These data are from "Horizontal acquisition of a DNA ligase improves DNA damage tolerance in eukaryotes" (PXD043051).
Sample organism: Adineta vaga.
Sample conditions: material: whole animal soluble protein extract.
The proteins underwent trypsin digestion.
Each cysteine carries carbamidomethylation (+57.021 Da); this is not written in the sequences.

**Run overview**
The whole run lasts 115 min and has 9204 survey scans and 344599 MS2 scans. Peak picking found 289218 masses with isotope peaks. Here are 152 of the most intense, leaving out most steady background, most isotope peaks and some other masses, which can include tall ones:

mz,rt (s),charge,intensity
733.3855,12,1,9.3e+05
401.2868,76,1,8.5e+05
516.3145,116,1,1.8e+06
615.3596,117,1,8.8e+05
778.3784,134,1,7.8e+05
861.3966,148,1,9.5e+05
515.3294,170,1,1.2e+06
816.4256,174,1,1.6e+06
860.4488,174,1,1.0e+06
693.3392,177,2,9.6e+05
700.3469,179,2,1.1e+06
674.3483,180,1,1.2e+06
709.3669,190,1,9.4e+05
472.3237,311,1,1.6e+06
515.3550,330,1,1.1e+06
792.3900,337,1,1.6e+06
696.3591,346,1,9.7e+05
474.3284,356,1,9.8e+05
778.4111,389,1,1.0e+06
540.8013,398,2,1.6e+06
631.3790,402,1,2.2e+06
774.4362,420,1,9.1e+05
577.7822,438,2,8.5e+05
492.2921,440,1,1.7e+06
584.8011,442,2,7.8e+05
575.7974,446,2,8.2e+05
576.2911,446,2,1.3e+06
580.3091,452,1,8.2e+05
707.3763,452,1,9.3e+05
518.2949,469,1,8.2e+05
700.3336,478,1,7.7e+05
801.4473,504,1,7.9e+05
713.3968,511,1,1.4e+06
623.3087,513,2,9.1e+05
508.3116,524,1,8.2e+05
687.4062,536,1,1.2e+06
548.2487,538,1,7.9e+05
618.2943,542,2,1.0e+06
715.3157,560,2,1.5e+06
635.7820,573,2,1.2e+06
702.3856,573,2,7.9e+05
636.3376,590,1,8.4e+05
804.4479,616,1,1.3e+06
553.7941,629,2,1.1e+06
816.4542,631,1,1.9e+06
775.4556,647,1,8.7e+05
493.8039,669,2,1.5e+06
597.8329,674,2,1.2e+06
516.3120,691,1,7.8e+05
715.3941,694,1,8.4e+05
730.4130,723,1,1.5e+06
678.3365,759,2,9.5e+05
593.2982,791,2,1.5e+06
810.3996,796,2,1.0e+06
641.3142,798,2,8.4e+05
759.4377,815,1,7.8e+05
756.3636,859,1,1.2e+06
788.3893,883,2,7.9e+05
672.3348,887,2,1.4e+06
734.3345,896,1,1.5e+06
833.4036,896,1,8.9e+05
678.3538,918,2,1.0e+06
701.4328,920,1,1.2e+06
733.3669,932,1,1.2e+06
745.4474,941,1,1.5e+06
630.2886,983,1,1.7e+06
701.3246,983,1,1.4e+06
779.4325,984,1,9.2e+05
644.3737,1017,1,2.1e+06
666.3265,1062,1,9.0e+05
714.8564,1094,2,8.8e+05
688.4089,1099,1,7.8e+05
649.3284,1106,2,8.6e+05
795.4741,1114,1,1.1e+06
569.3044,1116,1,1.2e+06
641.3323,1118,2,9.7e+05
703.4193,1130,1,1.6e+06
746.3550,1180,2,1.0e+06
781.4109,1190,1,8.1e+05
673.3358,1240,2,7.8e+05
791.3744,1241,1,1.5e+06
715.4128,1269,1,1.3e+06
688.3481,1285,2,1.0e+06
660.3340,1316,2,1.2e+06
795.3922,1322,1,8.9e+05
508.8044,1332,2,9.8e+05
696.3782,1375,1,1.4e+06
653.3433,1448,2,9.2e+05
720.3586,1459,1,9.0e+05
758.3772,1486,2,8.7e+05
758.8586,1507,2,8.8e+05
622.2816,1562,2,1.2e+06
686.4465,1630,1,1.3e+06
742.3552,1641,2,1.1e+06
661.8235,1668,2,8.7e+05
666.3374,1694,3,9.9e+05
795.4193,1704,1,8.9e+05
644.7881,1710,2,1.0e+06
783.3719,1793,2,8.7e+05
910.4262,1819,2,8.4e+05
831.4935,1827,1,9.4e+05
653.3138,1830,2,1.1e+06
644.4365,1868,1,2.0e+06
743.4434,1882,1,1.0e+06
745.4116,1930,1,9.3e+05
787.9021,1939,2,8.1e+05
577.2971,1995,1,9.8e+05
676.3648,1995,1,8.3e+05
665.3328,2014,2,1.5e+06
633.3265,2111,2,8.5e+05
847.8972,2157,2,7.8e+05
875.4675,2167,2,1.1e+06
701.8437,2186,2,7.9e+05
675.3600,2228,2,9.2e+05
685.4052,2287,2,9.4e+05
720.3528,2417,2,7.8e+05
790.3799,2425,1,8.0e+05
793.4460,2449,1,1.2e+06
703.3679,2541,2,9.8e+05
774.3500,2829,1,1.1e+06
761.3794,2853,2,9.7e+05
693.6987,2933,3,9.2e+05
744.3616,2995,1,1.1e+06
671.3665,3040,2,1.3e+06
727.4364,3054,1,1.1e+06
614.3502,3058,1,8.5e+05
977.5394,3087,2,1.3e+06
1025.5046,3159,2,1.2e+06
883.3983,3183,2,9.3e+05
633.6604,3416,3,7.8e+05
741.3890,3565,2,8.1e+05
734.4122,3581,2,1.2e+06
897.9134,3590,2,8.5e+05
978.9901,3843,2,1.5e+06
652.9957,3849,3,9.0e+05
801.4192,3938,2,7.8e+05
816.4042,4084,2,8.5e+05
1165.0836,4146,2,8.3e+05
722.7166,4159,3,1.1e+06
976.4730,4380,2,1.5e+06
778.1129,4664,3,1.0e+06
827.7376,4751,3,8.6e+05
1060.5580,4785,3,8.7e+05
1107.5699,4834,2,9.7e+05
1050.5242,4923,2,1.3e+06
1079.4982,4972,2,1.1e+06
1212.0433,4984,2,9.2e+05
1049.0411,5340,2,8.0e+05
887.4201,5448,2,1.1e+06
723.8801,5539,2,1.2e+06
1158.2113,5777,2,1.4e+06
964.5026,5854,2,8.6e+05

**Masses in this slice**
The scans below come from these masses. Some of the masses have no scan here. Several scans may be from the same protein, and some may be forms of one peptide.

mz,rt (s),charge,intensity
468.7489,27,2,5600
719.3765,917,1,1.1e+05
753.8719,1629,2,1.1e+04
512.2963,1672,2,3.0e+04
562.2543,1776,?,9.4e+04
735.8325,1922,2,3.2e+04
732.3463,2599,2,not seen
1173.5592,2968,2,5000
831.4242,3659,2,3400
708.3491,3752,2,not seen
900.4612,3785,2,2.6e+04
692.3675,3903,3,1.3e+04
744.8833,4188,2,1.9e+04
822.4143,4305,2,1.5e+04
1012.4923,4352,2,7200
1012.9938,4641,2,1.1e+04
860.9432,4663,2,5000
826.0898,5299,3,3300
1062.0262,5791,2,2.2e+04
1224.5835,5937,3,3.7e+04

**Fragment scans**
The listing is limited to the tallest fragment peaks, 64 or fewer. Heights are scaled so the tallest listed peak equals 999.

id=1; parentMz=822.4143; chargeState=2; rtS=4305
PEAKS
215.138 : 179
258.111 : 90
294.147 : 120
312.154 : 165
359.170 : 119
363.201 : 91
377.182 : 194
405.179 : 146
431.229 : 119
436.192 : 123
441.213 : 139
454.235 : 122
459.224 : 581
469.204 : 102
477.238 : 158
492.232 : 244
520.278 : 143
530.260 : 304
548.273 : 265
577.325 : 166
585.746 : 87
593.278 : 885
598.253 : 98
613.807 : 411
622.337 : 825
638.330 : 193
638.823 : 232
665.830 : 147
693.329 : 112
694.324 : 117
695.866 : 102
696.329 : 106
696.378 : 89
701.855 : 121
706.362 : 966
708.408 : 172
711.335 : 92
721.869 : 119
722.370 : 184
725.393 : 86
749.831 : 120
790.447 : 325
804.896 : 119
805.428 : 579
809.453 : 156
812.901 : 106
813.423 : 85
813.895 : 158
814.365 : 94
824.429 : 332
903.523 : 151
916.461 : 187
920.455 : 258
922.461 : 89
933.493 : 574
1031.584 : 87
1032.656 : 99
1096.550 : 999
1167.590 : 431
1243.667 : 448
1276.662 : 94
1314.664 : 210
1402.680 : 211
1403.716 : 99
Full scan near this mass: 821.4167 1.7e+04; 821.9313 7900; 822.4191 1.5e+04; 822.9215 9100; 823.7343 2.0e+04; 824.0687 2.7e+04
Assigned peaks: 1096.55: y9, 706.36: y6, 593.28: y5, 459.22: b4-H2O, 805.43: y7, 933.49: y8, 1167.59: y10, 530.26: b5-H2O, 548.27: b5, 920.46: b8-H2O, 492.23: y4, 1314.66: y11, 916.46: y8-NH3, 215.14: a2, 312.15: b3-H2O, 477.24: b4, 813.90: p-NH3²⁺, 520.28: a5, 693.33: b6-H2O, 711.34: b6
Top hit: EISFAYQVLTDETK
Confidence: confident, 99%

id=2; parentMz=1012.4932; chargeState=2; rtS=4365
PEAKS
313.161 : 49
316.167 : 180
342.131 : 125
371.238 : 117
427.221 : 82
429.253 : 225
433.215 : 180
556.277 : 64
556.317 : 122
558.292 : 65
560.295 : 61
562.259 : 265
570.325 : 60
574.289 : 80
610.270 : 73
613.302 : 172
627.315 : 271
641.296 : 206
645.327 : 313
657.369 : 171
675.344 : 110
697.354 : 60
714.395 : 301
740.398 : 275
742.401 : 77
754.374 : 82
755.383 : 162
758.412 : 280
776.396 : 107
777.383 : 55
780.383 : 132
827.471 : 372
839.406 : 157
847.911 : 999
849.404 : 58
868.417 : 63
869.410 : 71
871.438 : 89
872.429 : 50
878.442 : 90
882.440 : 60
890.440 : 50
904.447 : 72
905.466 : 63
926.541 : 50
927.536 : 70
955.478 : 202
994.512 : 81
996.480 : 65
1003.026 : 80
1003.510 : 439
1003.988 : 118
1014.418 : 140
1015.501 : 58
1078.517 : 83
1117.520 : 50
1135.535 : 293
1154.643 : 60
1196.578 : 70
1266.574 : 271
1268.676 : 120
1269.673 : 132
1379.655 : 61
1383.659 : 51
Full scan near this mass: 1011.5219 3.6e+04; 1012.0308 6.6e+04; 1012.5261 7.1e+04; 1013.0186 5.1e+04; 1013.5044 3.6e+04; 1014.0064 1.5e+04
Assigned peaks: 847.91: y16²⁺, 645.33: b6, 1135.54: y11, 758.41: b7, 740.40: b7-H2O, 627.32: b6-H2O, 1266.57: y12, 562.26: y5, 429.25: int. IPFA, 316.17: int. PFA, 433.22: y4, 839.41: y16-NH3²⁺, 1003.99: p-NH3²⁺, 675.34: y6, 776.40: y7, 871.44: b8-H2O, 1078.52: y10, 427.22: b4, 574.29: b5, 904.45: y17²⁺, 556.28: b5-H2O, 1379.66: y13, 1015.50: b10-H2O, 1117.52: y11-H2O
Top hit: ESIPFAIMGSNTTLESNGR
Confidence: confident, 99%
Likely co-fragmented peptide: LPDEWLNNNVLGTGQPVR [z=2] - 371.24: y3, 556.32: y5, 641.30: b5, 657.37: y6, 714.40: y7, 754.37: b6, 827.47: y8, 868.42: b7, 926.54: y9, 1268.68: y12

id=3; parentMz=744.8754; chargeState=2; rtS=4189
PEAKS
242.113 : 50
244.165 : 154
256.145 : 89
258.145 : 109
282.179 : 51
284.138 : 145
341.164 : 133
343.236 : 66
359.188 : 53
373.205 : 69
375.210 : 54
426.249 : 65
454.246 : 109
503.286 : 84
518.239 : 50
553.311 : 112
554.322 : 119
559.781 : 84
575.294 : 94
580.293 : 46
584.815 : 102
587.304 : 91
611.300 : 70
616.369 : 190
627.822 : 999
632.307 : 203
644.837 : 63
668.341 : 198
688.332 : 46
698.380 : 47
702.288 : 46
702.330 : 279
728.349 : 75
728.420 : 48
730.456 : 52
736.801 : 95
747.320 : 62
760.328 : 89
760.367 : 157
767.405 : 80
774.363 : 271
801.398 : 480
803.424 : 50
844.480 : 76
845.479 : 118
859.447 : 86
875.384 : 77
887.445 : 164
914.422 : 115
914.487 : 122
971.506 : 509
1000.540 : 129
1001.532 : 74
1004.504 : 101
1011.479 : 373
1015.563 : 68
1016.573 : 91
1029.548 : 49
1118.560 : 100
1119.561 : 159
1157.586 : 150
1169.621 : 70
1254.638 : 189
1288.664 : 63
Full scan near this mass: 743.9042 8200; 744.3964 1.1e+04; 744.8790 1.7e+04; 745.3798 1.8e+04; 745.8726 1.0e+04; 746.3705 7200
Assigned peaks: 627.82: y11²⁺, 971.51: y9, 801.40: y7, 702.33: y6, 668.34: int. PWGIVD, 1254.64: y11, 244.17: y2, 1157.59: y10, 341.16: int. PWG, 914.49: y8, 553.31: int. PWGIV, 454.25: int. PWGI, 587.30: y5, 359.19: y3, 518.24: b4
Top hit: AYPWGIVDVEDPK
Confidence: confident, 99%

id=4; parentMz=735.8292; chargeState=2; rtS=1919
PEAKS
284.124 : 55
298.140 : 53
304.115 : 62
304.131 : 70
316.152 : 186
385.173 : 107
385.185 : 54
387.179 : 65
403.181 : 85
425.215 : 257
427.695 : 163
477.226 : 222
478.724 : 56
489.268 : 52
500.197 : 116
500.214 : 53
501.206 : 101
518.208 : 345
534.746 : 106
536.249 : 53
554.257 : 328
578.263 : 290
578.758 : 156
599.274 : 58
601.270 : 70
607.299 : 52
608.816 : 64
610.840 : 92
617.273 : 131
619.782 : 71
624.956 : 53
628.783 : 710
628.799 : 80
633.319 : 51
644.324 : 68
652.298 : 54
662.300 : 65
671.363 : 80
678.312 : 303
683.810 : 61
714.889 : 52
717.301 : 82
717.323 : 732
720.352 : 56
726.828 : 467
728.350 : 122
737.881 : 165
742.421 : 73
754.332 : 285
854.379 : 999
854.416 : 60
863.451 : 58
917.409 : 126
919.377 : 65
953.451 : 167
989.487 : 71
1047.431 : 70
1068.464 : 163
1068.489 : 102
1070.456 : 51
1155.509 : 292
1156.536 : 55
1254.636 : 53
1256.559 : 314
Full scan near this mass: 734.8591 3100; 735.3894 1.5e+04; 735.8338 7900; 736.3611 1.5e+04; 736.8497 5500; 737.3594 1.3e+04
Assigned peaks: 854.38: y6, 717.32: y5, 628.78: y10²⁺, 726.83: p-H2O²⁺, 518.21: b5, 554.26: y4, 1256.56: y10, 678.31: y11²⁺, 1155.51: y9, 578.26: y9²⁺, 754.33: b7, 425.22: y3, 477.23: y7²⁺, 316.15: b3, 953.45: y7, 1068.46: y8, 427.70: y6²⁺, 617.27: b6, 917.41: b8, 500.20: b5-H2O, 385.17: b4-H2O, 534.75: y8²⁺, 403.18: b4, 619.78: y10-H2O²⁺, 304.12: int. TSD, 599.27: b6-H2O, 298.14: b3-H2O, 536.25: y4-H2O
Top hit: DVTSDVHYESYR
Confidence: confident, 99%

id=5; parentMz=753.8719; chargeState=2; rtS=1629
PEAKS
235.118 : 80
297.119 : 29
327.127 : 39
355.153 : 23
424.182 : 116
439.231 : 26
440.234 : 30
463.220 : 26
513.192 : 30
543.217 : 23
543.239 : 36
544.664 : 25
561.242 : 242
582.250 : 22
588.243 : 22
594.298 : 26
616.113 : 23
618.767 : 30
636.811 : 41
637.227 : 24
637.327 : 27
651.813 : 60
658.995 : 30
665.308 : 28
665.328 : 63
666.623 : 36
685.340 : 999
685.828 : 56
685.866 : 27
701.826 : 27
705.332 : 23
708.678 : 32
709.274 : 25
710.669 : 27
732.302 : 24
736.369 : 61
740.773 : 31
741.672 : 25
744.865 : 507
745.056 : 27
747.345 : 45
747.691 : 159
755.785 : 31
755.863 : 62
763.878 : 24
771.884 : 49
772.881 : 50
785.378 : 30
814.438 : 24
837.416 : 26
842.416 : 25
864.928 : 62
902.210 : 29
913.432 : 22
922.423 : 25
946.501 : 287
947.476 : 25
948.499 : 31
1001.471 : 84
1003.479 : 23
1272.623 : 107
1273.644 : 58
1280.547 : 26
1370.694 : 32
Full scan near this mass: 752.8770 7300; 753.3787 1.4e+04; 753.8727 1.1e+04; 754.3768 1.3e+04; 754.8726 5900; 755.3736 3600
Assigned peaks: 685.34: y12²⁺, 744.87: p-H2O²⁺, 946.50: y8, 561.24: b5, 424.18: int. PPND, 1272.62: y11, 235.12: b2, 665.33: y5, 736.37: y6, 636.81: y11²⁺, 327.13: int. PND, 439.23: y3, 842.42: b8
Top hit: HPPNDPIAPETYR
Confidence: confident, 99%

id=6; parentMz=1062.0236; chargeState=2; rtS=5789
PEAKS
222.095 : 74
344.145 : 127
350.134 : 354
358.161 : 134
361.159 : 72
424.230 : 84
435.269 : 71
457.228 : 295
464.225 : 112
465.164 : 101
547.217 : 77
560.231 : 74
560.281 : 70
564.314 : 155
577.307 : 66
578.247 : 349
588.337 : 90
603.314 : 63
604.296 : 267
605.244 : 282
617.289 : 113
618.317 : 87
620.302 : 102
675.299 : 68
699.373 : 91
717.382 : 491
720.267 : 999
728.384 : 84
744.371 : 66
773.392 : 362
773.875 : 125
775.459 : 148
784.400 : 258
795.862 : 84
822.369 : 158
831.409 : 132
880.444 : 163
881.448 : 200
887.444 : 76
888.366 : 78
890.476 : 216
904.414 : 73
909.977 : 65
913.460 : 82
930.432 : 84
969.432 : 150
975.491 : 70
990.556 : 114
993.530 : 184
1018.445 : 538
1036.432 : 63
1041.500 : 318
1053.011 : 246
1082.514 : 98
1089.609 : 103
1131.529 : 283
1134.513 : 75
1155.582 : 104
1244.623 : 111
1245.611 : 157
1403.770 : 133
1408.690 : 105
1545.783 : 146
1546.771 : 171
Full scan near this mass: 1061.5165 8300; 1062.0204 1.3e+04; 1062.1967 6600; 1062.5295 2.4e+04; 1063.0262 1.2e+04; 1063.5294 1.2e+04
Assigned peaks: 773.39: y12²⁺, 350.13: b3, 578.25: b5, 1041.50: y8, 784.40: y6, 1053.01: p-H2O²⁺, 822.37: b7, 564.31: y4, 969.43: b8, 1545.78: y12, 358.16: int. ELD, 1082.51: b9, 887.44: y14²⁺, 560.23: b5-H2O, 435.27: y3, 675.30: b6
Top hit: GYELDPFFIEQGYELFR
Confidence: probable, 90%

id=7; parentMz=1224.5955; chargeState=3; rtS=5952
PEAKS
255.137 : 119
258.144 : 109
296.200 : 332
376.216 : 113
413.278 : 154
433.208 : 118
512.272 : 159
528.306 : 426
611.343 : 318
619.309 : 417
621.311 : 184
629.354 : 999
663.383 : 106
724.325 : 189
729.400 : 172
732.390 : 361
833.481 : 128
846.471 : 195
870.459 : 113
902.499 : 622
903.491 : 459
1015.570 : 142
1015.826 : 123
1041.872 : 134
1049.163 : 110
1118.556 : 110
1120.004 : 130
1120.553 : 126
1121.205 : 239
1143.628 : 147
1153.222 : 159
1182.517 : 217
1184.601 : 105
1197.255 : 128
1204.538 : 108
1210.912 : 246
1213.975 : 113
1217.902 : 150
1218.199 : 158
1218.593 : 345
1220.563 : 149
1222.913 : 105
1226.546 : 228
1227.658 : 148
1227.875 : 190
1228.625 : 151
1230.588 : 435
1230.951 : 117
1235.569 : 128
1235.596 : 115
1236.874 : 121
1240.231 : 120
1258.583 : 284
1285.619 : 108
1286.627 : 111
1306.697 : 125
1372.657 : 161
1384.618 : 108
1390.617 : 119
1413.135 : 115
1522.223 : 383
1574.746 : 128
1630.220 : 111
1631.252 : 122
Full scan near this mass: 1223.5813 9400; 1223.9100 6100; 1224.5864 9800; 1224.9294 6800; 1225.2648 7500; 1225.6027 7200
Assigned peaks: 629.35: b6, 528.31: b5, 1522.22: y26²⁺, 1218.59: p-H2O³⁺, 296.20: b3-H2O, 611.34: b6-H2O, 1153.22: y30³⁺, 413.28: b4, 1285.62: y21²⁺, 663.38: y5
Top hit: LTVVDTPGFGDGMNSTECWKPILDFIDQQFLK
Confidence: possible, 60%

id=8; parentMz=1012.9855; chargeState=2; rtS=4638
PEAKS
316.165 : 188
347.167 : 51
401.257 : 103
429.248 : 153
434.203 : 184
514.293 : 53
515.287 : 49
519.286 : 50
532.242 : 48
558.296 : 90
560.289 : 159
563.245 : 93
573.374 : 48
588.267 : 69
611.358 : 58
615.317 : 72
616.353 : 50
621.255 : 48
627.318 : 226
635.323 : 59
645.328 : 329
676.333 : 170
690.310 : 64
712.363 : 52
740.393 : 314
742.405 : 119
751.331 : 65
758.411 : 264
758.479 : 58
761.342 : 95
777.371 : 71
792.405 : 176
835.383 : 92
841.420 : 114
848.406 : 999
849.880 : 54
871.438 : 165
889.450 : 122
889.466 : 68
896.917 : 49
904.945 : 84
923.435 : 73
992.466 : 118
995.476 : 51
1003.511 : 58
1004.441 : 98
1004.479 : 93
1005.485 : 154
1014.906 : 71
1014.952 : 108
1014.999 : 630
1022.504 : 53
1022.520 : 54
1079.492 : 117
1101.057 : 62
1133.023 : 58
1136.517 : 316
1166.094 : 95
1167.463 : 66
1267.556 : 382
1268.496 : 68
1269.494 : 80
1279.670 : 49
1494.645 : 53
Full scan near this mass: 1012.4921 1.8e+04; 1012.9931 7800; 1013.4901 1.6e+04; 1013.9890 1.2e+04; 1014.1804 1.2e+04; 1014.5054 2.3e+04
Compared with scan 2, the neutral mass is about 0.98 Da heavier. The peaks in common include that scan's b6 and b7. Shifted by that mass: that scan's y4 to 434.20, y5 to 563.25, y6 to 676.33, y7 to 777.37, y10 to 1079.49.
Assigned peaks: 848.41: y16²⁺, 1267.56: y12, 645.33: b6, 1136.52: y11, 740.39: b7-H2O, 758.41: b7, 627.32: b6-H2O, 316.17: int. PFA, 434.20: y4, 676.33: y6, 871.44: b8-H2O, 560.29: int. PFAIM, 429.25: int. IPFA, 889.45: b8, 992.47: y9, 1079.49: y10, 563.25: y5, 1004.48: p-NH3²⁺, 904.95: y17²⁺, 777.37: y7, 347.17: y3
Top hit: ESIPFAIMGSNTTLESN(deam)GR
Confidence: probable, 90%

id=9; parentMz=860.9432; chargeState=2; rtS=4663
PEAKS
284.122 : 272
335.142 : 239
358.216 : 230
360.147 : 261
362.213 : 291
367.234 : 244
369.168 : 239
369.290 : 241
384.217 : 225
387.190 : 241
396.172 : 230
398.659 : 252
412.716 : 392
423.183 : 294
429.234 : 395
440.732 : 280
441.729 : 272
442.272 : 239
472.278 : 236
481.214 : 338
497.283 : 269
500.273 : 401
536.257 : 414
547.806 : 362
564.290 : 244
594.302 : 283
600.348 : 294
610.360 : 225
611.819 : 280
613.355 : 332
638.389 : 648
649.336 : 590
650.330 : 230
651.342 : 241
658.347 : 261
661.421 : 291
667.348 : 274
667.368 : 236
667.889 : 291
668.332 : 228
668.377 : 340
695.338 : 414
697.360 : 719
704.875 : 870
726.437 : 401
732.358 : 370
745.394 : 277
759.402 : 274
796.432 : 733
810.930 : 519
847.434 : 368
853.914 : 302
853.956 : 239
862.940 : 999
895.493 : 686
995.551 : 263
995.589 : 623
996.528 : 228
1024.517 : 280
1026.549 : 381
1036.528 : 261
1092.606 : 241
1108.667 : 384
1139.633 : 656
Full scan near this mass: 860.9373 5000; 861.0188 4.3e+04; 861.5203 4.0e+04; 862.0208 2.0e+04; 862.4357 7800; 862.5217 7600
Assigned peaks: 796.43: y8, 697.36: y7, 895.49: y9, 1139.63: y11, 695.34: b6, 1026.55: y10, 481.21: b4, 1024.52: b9, 667.35: a6, 996.53: a9
Top hit: GFEFTLMVVGEHGLGK
Confidence: probable, 90%

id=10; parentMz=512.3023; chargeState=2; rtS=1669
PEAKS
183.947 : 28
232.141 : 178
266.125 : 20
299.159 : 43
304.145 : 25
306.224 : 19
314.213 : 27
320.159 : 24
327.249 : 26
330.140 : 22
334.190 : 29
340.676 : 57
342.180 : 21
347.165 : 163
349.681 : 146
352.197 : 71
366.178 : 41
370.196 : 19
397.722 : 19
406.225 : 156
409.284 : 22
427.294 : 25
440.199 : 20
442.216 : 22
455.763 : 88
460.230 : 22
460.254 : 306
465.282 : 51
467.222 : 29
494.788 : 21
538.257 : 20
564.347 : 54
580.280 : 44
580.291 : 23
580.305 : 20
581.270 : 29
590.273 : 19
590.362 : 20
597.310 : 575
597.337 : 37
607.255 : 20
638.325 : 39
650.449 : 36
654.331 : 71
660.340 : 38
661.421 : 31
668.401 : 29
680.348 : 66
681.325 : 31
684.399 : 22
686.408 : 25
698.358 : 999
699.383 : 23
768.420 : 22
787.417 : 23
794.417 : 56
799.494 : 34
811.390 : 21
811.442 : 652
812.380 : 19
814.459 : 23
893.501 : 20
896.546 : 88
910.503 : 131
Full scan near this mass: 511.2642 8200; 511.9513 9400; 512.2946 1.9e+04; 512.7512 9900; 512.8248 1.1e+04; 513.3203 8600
Assigned peaks: 698.36: y6, 811.44: y7, 597.31: y5, 460.25: y4, 232.14: y2, 347.17: y3, 406.23: y7²⁺, 349.68: y6²⁺, 910.50: y8, 455.76: y8²⁺, 352.20: int. ITH, 680.35: y6-H2O, 340.68: y6-H2O²⁺, 794.42: y7-NH3, 564.35: b5, 465.28: int. ITHL, 580.28: y5-NH3, 299.16: y5²⁺, 366.18: int. HLD, 681.33: y6-NH3, 467.22: int. THLD, 427.29: b4, 330.14: y3-NH3, 409.28: b4-H2O, 893.50: y8-NH3
Top hit: LVITHLDGR
Confidence: confident, 99%

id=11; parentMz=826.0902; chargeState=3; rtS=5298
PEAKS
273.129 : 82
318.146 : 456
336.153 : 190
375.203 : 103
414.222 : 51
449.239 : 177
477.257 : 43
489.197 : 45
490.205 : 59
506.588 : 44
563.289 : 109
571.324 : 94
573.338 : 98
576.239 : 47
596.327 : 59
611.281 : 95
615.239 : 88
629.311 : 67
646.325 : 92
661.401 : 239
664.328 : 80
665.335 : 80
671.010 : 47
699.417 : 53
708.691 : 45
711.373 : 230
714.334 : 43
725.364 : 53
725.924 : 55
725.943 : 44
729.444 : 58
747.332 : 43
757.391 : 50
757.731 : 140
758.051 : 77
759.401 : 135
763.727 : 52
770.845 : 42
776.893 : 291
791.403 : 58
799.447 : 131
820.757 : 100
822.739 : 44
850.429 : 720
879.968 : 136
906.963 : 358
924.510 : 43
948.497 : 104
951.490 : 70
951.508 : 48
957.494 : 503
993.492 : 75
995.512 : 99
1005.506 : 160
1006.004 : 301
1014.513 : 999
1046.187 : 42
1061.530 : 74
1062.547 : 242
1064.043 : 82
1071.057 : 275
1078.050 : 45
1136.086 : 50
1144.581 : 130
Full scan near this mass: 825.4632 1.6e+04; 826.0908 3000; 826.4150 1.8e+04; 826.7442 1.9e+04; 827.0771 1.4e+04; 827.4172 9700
Assigned peaks: 1014.51: y17²⁺, 850.43: y14²⁺, 957.49: y16²⁺, 318.15: b3-H2O, 906.96: y15²⁺, 1006.00: y17-NH3²⁺, 776.89: y13²⁺, 1071.06: y18²⁺, 1062.55: y18-NH3²⁺, 711.37: y12²⁺, 336.15: b3, 449.24: b4, 1005.51: y17-H2O²⁺, 759.40: b7-H2O, 1144.58: y19²⁺, 563.29: b5, 948.50: y16-H2O²⁺, 375.20: int. FIN, 573.34: y5, 646.33: b6-H2O, 664.33: b6, 1061.53: y9-NH3, 596.33: y10²⁺, 729.44: y6, 414.22: y7-NH3²⁺, 1136.09: y19-NH3²⁺
Top hit: STFINTLFMTELYADRPISTR
Confidence: confident, 99%

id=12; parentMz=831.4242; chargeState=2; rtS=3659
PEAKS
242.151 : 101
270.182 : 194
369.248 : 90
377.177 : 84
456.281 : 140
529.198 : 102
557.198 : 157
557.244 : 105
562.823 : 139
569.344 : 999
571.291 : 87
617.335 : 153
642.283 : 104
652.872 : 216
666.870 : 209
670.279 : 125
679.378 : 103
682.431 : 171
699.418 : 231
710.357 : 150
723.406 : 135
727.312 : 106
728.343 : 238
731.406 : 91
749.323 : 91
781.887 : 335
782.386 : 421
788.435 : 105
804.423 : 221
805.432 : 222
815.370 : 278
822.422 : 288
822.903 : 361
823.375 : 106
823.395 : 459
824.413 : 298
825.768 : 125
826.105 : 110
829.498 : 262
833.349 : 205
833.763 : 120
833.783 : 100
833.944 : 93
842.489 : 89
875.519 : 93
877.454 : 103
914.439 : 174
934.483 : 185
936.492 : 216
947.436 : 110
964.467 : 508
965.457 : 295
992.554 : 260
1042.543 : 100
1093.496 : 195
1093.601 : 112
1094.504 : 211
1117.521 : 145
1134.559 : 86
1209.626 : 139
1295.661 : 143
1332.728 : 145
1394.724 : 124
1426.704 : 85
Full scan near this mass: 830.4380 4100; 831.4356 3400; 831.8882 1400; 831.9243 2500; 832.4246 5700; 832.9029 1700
Assigned peaks: 569.34: y5, 782.39: y12²⁺ M+1, 822.90: p-NH3²⁺, 781.89: y12²⁺, 822.42: p-H2O²⁺, 829.50: y7, 992.55: y8, 1094.50: b8 M+1, 833.35: b6, 1093.50: b8, 682.43: y6, 557.20: b4, 670.28: b5
Top hit: VHCCLYFLPPSIR
Confidence: confident, 99%

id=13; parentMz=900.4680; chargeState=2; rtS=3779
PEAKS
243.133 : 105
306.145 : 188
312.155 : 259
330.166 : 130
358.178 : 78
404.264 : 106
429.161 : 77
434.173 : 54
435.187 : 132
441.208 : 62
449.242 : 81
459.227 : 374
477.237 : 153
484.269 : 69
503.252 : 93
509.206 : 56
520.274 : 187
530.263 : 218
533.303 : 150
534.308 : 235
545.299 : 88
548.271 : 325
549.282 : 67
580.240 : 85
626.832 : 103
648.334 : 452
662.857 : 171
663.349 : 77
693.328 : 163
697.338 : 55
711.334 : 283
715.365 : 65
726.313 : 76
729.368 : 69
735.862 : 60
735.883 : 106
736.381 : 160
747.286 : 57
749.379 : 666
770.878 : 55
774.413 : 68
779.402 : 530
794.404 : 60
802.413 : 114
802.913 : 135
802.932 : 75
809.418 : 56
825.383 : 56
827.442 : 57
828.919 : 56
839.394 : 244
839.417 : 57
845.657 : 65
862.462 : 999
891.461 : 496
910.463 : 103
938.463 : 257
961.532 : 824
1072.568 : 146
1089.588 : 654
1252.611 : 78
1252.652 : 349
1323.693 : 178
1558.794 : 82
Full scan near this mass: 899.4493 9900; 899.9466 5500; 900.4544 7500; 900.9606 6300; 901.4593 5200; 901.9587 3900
Relative to scan 1, the neutral mass is about 156.11 Da heavier. Recurring here: that scan's b4, b5 and b6. Shifted by that mass: scan 1's y4 to 648.33 (y5 here), y5 to 749.38 (y6 here), y6 to 862.46 (y7 here), y7 to 961.53 (y8 here), y8 to 1089.59 (y9 here).
Assigned peaks: 862.46: y7, 961.53: y8, 749.38: y6, 1089.59: y9, 779.40: y13²⁺, 891.46: p-H2O²⁺, 648.33: y5, 459.23: b4-H2O, 1252.65: y10, 548.27: b5, 711.33: b6, 312.16: b3-H2O, 938.46: b8, 839.39: b7, 530.26: b5-H2O, 306.15: int. SFA, 520.27: a5, 1323.69: y11, 693.33: b6-H2O, 736.38: y12²⁺ M+1, 477.24: b4, 533.30: y4, 1072.57: y9-NH3, 330.17: b3, 404.26: y3, 735.88: y12²⁺, 243.13: b2, 626.83: y10²⁺, 910.46: a8, 545.30: y9²⁺, 449.24: a4, 770.88: y13-NH3²⁺
Top hit: EISFAYQVLTDETKR
Confidence: confident, 99%

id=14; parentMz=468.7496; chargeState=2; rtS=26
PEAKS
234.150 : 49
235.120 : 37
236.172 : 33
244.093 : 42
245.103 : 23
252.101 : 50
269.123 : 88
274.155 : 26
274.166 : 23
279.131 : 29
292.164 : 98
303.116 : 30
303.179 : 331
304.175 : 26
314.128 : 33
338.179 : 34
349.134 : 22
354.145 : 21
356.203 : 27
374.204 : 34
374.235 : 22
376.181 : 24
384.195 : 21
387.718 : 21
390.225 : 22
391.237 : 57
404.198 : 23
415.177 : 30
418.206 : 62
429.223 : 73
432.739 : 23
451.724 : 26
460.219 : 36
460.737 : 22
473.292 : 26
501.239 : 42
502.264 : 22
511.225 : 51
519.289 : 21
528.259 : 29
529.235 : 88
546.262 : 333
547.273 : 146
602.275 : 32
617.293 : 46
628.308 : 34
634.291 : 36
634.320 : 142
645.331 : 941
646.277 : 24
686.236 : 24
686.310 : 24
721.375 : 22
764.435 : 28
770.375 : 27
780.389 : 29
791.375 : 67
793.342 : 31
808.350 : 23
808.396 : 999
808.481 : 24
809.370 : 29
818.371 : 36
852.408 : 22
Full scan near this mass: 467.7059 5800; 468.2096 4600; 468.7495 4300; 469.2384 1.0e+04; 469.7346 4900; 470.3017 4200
Assigned peaks: 808.40: y6, 645.33: y5, 546.26: y4, 303.18: y2, 634.32: b5, 292.16: b2, 529.24: y4-NH3, 791.38: y6-NH3, 418.21: y3, 391.24: b3, 617.29: b5-NH3, 244.09: int. QD, 628.31: y5-NH3, 374.20: b3-NH3, 528.26: y4-H2O, 274.16: b2-H2O, 502.26: b4-NH3, 519.29: b4
Top hit: KYVQDQR
Confidence: confident, 99%

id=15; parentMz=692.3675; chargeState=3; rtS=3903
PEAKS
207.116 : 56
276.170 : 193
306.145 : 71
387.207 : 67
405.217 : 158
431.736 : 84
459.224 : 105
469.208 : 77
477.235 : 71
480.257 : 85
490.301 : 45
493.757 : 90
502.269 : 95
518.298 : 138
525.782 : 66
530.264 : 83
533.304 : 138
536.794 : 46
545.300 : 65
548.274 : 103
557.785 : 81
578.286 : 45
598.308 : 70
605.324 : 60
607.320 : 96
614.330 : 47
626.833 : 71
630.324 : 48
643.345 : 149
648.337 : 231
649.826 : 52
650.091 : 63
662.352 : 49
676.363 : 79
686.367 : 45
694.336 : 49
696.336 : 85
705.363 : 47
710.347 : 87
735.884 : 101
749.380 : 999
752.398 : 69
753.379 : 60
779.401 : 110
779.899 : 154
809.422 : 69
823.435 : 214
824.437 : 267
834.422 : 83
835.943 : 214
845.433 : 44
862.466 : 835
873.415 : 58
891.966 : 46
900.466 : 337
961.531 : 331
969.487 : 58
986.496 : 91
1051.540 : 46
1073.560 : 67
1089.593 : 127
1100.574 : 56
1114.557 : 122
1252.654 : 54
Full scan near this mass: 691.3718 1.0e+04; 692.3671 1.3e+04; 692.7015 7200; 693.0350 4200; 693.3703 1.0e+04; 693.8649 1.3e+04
Relative to scan 13, the neutral mass is about 275.16 Da heavier. Shared peaks include that scan's y7, y8, y9, y9²⁺, y10, y10²⁺, y12²⁺ and y13²⁺. Moved by the same mass: that scan's b2 to 518.30 (b4 here), b3 to 605.32 (b5 here), b4 to 752.40 (b6 here), b5 to 823.44 (b7 here), b6 to 986.50 (b8 here).
Assigned peaks: 749.38: y6, 862.47: y7, 900.47: y15²⁺, 961.53: y8, 648.34: y5, 835.94: y14²⁺, 823.44: b7, 276.17: b2, 405.22: b3, 779.90: y13²⁺ M+1, 643.35: y16³⁺, 518.30: b4, 533.30: y4, 1089.59: y9, 1114.56: b9, 779.40: y13²⁺, 735.88: y12²⁺, 607.32: b10²⁺, 986.50: b8, 493.76: b8²⁺, 431.74: y7²⁺, 557.79: b9²⁺, 469.21: int. SFAY, 306.15: int. SFA, 477.24: int. EISF, 626.83: y10²⁺, 598.31: b10-H2O²⁺, 752.40: b6, 387.21: b3-H2O, 545.30: y9²⁺, 605.32: b5, 969.49: b8-NH3, 1252.65: y10, 662.35: y11²⁺, 630.32: y5-H2O, 536.79: y9-NH3²⁺, 686.37: p-H2O³⁺, 490.30: a4, 845.43: y7-NH3
Top hit: FKEISFAYQVLTDETKR
Confidence: confident, 99%

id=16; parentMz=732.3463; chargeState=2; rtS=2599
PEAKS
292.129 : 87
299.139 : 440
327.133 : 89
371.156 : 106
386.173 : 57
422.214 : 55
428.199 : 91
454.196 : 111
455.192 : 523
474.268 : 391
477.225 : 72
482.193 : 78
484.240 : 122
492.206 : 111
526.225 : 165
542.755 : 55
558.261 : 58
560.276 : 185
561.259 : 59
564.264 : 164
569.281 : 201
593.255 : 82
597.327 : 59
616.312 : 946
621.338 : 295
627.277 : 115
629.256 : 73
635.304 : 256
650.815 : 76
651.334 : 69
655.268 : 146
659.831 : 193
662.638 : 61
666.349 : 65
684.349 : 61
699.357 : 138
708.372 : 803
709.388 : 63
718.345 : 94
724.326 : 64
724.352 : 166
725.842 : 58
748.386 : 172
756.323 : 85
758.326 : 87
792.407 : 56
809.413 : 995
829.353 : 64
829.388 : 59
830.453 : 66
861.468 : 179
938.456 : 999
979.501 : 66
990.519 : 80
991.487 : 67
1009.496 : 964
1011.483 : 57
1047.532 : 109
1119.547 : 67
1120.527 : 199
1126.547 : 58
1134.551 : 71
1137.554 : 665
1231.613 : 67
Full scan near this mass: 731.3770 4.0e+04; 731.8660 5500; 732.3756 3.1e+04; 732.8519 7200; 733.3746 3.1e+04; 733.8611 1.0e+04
Assigned peaks: 938.46: y8, 809.41: y7, 1009.50: y9, 708.37: y6, 1137.55: y10, 455.19: b3, 299.14: a2, 474.27: y4, 621.34: y5, 569.28: y10²⁺, 1120.53: y10-NH3, 560.28: y10-H2O²⁺, 526.23: b4, 655.27: b5, 627.28: a5, 492.21: int. YQAE, 327.13: b2, 292.13: int. YQ, 756.32: b6, 650.82: y11²⁺, 991.49: y9-H2O, 1119.55: y10-H2O
Top hit: YYQAETSFGIER
Confidence: confident, 99%

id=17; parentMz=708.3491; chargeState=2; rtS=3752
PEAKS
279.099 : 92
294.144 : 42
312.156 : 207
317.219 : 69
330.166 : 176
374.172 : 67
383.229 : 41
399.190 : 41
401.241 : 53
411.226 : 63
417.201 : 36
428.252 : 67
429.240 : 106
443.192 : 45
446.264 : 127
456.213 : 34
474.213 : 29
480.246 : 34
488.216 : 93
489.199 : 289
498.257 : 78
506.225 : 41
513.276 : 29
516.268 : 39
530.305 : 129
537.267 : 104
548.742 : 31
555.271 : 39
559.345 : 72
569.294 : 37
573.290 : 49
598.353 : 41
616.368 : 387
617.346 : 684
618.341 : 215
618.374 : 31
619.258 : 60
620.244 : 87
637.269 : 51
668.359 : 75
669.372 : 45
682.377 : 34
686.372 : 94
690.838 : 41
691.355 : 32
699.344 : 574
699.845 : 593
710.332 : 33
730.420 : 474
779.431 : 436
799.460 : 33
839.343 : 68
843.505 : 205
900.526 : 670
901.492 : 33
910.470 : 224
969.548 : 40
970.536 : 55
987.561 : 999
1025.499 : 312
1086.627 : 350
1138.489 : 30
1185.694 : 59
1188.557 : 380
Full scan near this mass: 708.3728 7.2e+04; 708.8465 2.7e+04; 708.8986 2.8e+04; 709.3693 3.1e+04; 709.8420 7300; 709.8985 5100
Assigned peaks: 699.85: p-H2O²⁺ M+1, 699.34: p-H2O²⁺, 779.43: y7, 616.37: y6, 1188.56: y10, 1025.50: y9, 489.20: b4-NH3, 910.47: y8, 446.26: y4, 429.24: y4-NH3, 488.22: b4-H2O, 279.10: int. YD, 620.24: b5-NH3, 559.35: y5, 317.22: y3, 839.34: b7-H2O, 374.17: b3-NH3, 428.25: y4-H2O, 619.26: b5-H2O, 637.27: b5, 506.23: b4, 598.35: y6-H2O, 1138.49: b10-H2O
Top hit: QVYDMYGLEGLK
Confidence: confident, 99%

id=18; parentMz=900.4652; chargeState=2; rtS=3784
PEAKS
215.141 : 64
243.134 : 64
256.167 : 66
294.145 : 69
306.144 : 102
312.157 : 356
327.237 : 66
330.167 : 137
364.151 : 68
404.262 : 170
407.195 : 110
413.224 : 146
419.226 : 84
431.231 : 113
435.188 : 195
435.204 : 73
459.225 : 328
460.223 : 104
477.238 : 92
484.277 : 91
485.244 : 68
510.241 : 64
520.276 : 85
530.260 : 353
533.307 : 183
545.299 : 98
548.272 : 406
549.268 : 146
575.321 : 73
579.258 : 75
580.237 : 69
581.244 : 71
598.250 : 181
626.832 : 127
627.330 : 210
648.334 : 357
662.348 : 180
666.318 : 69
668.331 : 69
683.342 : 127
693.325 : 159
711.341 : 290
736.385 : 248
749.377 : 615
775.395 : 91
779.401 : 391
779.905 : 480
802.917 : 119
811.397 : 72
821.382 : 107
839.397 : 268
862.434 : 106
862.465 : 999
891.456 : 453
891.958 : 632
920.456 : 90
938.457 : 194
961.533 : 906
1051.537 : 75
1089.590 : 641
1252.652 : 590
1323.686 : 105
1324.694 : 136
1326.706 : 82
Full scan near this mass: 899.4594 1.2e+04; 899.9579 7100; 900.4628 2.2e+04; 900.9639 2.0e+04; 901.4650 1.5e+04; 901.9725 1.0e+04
Same precursor as scan 13 and at about the same time. The peaks in common include that scan's y7, y8, y9, y9²⁺, y10, y10²⁺, y11 and y13²⁺.
Assigned peaks: 862.47: y7, 961.53: y8, 1089.59: y9, 891.96: p-NH3²⁺, 749.38: y6, 1252.65: y10, 779.91: y13²⁺ M+1, 891.46: p-H2O²⁺, 548.27: b5, 779.40: y13²⁺, 648.33: y5, 312.16: b3-H2O, 530.26: b5-H2O, 459.23: b4-H2O, 711.34: b6, 839.40: b7, 938.46: b8, 533.31: y4, 662.35: y11²⁺, 404.26: y3, 693.33: b6-H2O, 330.17: b3, 1324.69: y11 M+1, 626.83: y10²⁺, 683.34: a6, 821.38: b7-H2O, 1323.69: y11, 306.14: int. SFA, 545.30: y9²⁺, 477.24: b4, 920.46: b8-H2O, 520.28: a5, 419.23: int. ISFA, 1051.54: b9, 811.40: a7, 215.14: a2, 243.13: b2
Top hit: EISFAYQVLTDETKR
Confidence: confident, 99%

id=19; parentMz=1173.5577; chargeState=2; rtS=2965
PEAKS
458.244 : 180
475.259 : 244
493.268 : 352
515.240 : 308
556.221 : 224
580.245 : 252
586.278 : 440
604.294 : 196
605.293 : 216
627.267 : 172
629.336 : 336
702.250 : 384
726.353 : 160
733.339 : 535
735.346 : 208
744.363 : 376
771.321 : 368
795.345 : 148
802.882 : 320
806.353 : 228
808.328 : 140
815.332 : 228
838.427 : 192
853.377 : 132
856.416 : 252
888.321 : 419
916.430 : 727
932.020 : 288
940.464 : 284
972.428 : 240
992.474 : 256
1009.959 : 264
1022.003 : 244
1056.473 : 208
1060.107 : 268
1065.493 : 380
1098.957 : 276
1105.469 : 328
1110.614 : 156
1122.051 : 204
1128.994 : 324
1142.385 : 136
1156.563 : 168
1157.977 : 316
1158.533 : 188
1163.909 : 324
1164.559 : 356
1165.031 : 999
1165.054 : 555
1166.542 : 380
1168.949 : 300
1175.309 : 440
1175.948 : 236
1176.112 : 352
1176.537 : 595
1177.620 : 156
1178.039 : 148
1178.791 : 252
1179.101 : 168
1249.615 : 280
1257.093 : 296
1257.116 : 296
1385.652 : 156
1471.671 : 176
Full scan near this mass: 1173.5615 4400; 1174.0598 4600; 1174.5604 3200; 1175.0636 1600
Assigned peaks: nothing assigned
Top hit: no confident match

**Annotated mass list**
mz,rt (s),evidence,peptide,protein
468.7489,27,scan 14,KYVQDQR,Septin (A0A815TM29)
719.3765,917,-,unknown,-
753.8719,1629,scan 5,HPPNDPIAPETYR,DnaJ-like protein (A0A814IQN0)
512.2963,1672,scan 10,LVITHLDGR,DnaJ-like protein (A0A814IQN0)
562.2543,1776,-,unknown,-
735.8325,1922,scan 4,DVTSDVHYESYR,a variant or close relative of Septin (A0A815TM29)
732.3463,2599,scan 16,YYQAETSFGIER,Septin (A0A815TM29)
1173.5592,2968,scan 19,unknown,-
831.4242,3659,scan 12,VHCCLYFLPPSIR,Septin (A0A815TM29)
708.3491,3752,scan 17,QVYDMYGLEGLK,DnaJ-like protein (A0A814IQN0)
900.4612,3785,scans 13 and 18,EISFAYQVLTDETKR,DnaJ-like protein (A0A814IQN0)
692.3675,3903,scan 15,FKEISFAYQVLTDETKR,DnaJ-like protein (A0A814IQN0)
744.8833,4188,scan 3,AYPWGIVDVEDPK,Septin (A0A815TM29)
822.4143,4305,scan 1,EISFAYQVLTDETK,DnaJ-like protein (A0A814IQN0)
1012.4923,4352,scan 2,ESIPFAIMGSNTTLESNGR,Septin (A0A815TM29)
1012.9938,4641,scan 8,ESIPFAIMGSNTTLESN(deam)GR,Septin (A0A815TM29)
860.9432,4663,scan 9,GFEFTLMVVGEHGLGK,Septin (A0A815TM29)
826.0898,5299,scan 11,STFINTLFMTELYADRPISTR,Septin (A0A815TM29)
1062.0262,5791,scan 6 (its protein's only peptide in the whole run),GYELDPFFIEQGYELFR,Methyltransferase domain-containing protein (A0A814LQU6) (rests on one peptide)
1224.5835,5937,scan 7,LTVVDTPGFGDGMNSTECWKPILDFIDQQFLK (uncertain),"Septin (A0A815TM29), if the peptide is right"

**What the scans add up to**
- Scans 1, 5, 10, 13, 15, 17 and 18: 6 peptides of DnaJ-like protein (OKA104_LOCUS9576, A0A814IQN0, Adineta steineri). These scans cover residues 44-72, 308-316 and 322-334 of its 438 residues.
- Scans 2, 3, 4, 8, 9, 11, 12, 14 and 16: 8 peptides of Septin (XAT740_LOCUS40186, A0A815TM29, Adineta ricciae) or of its close relatives. Scan 7 may belong here too.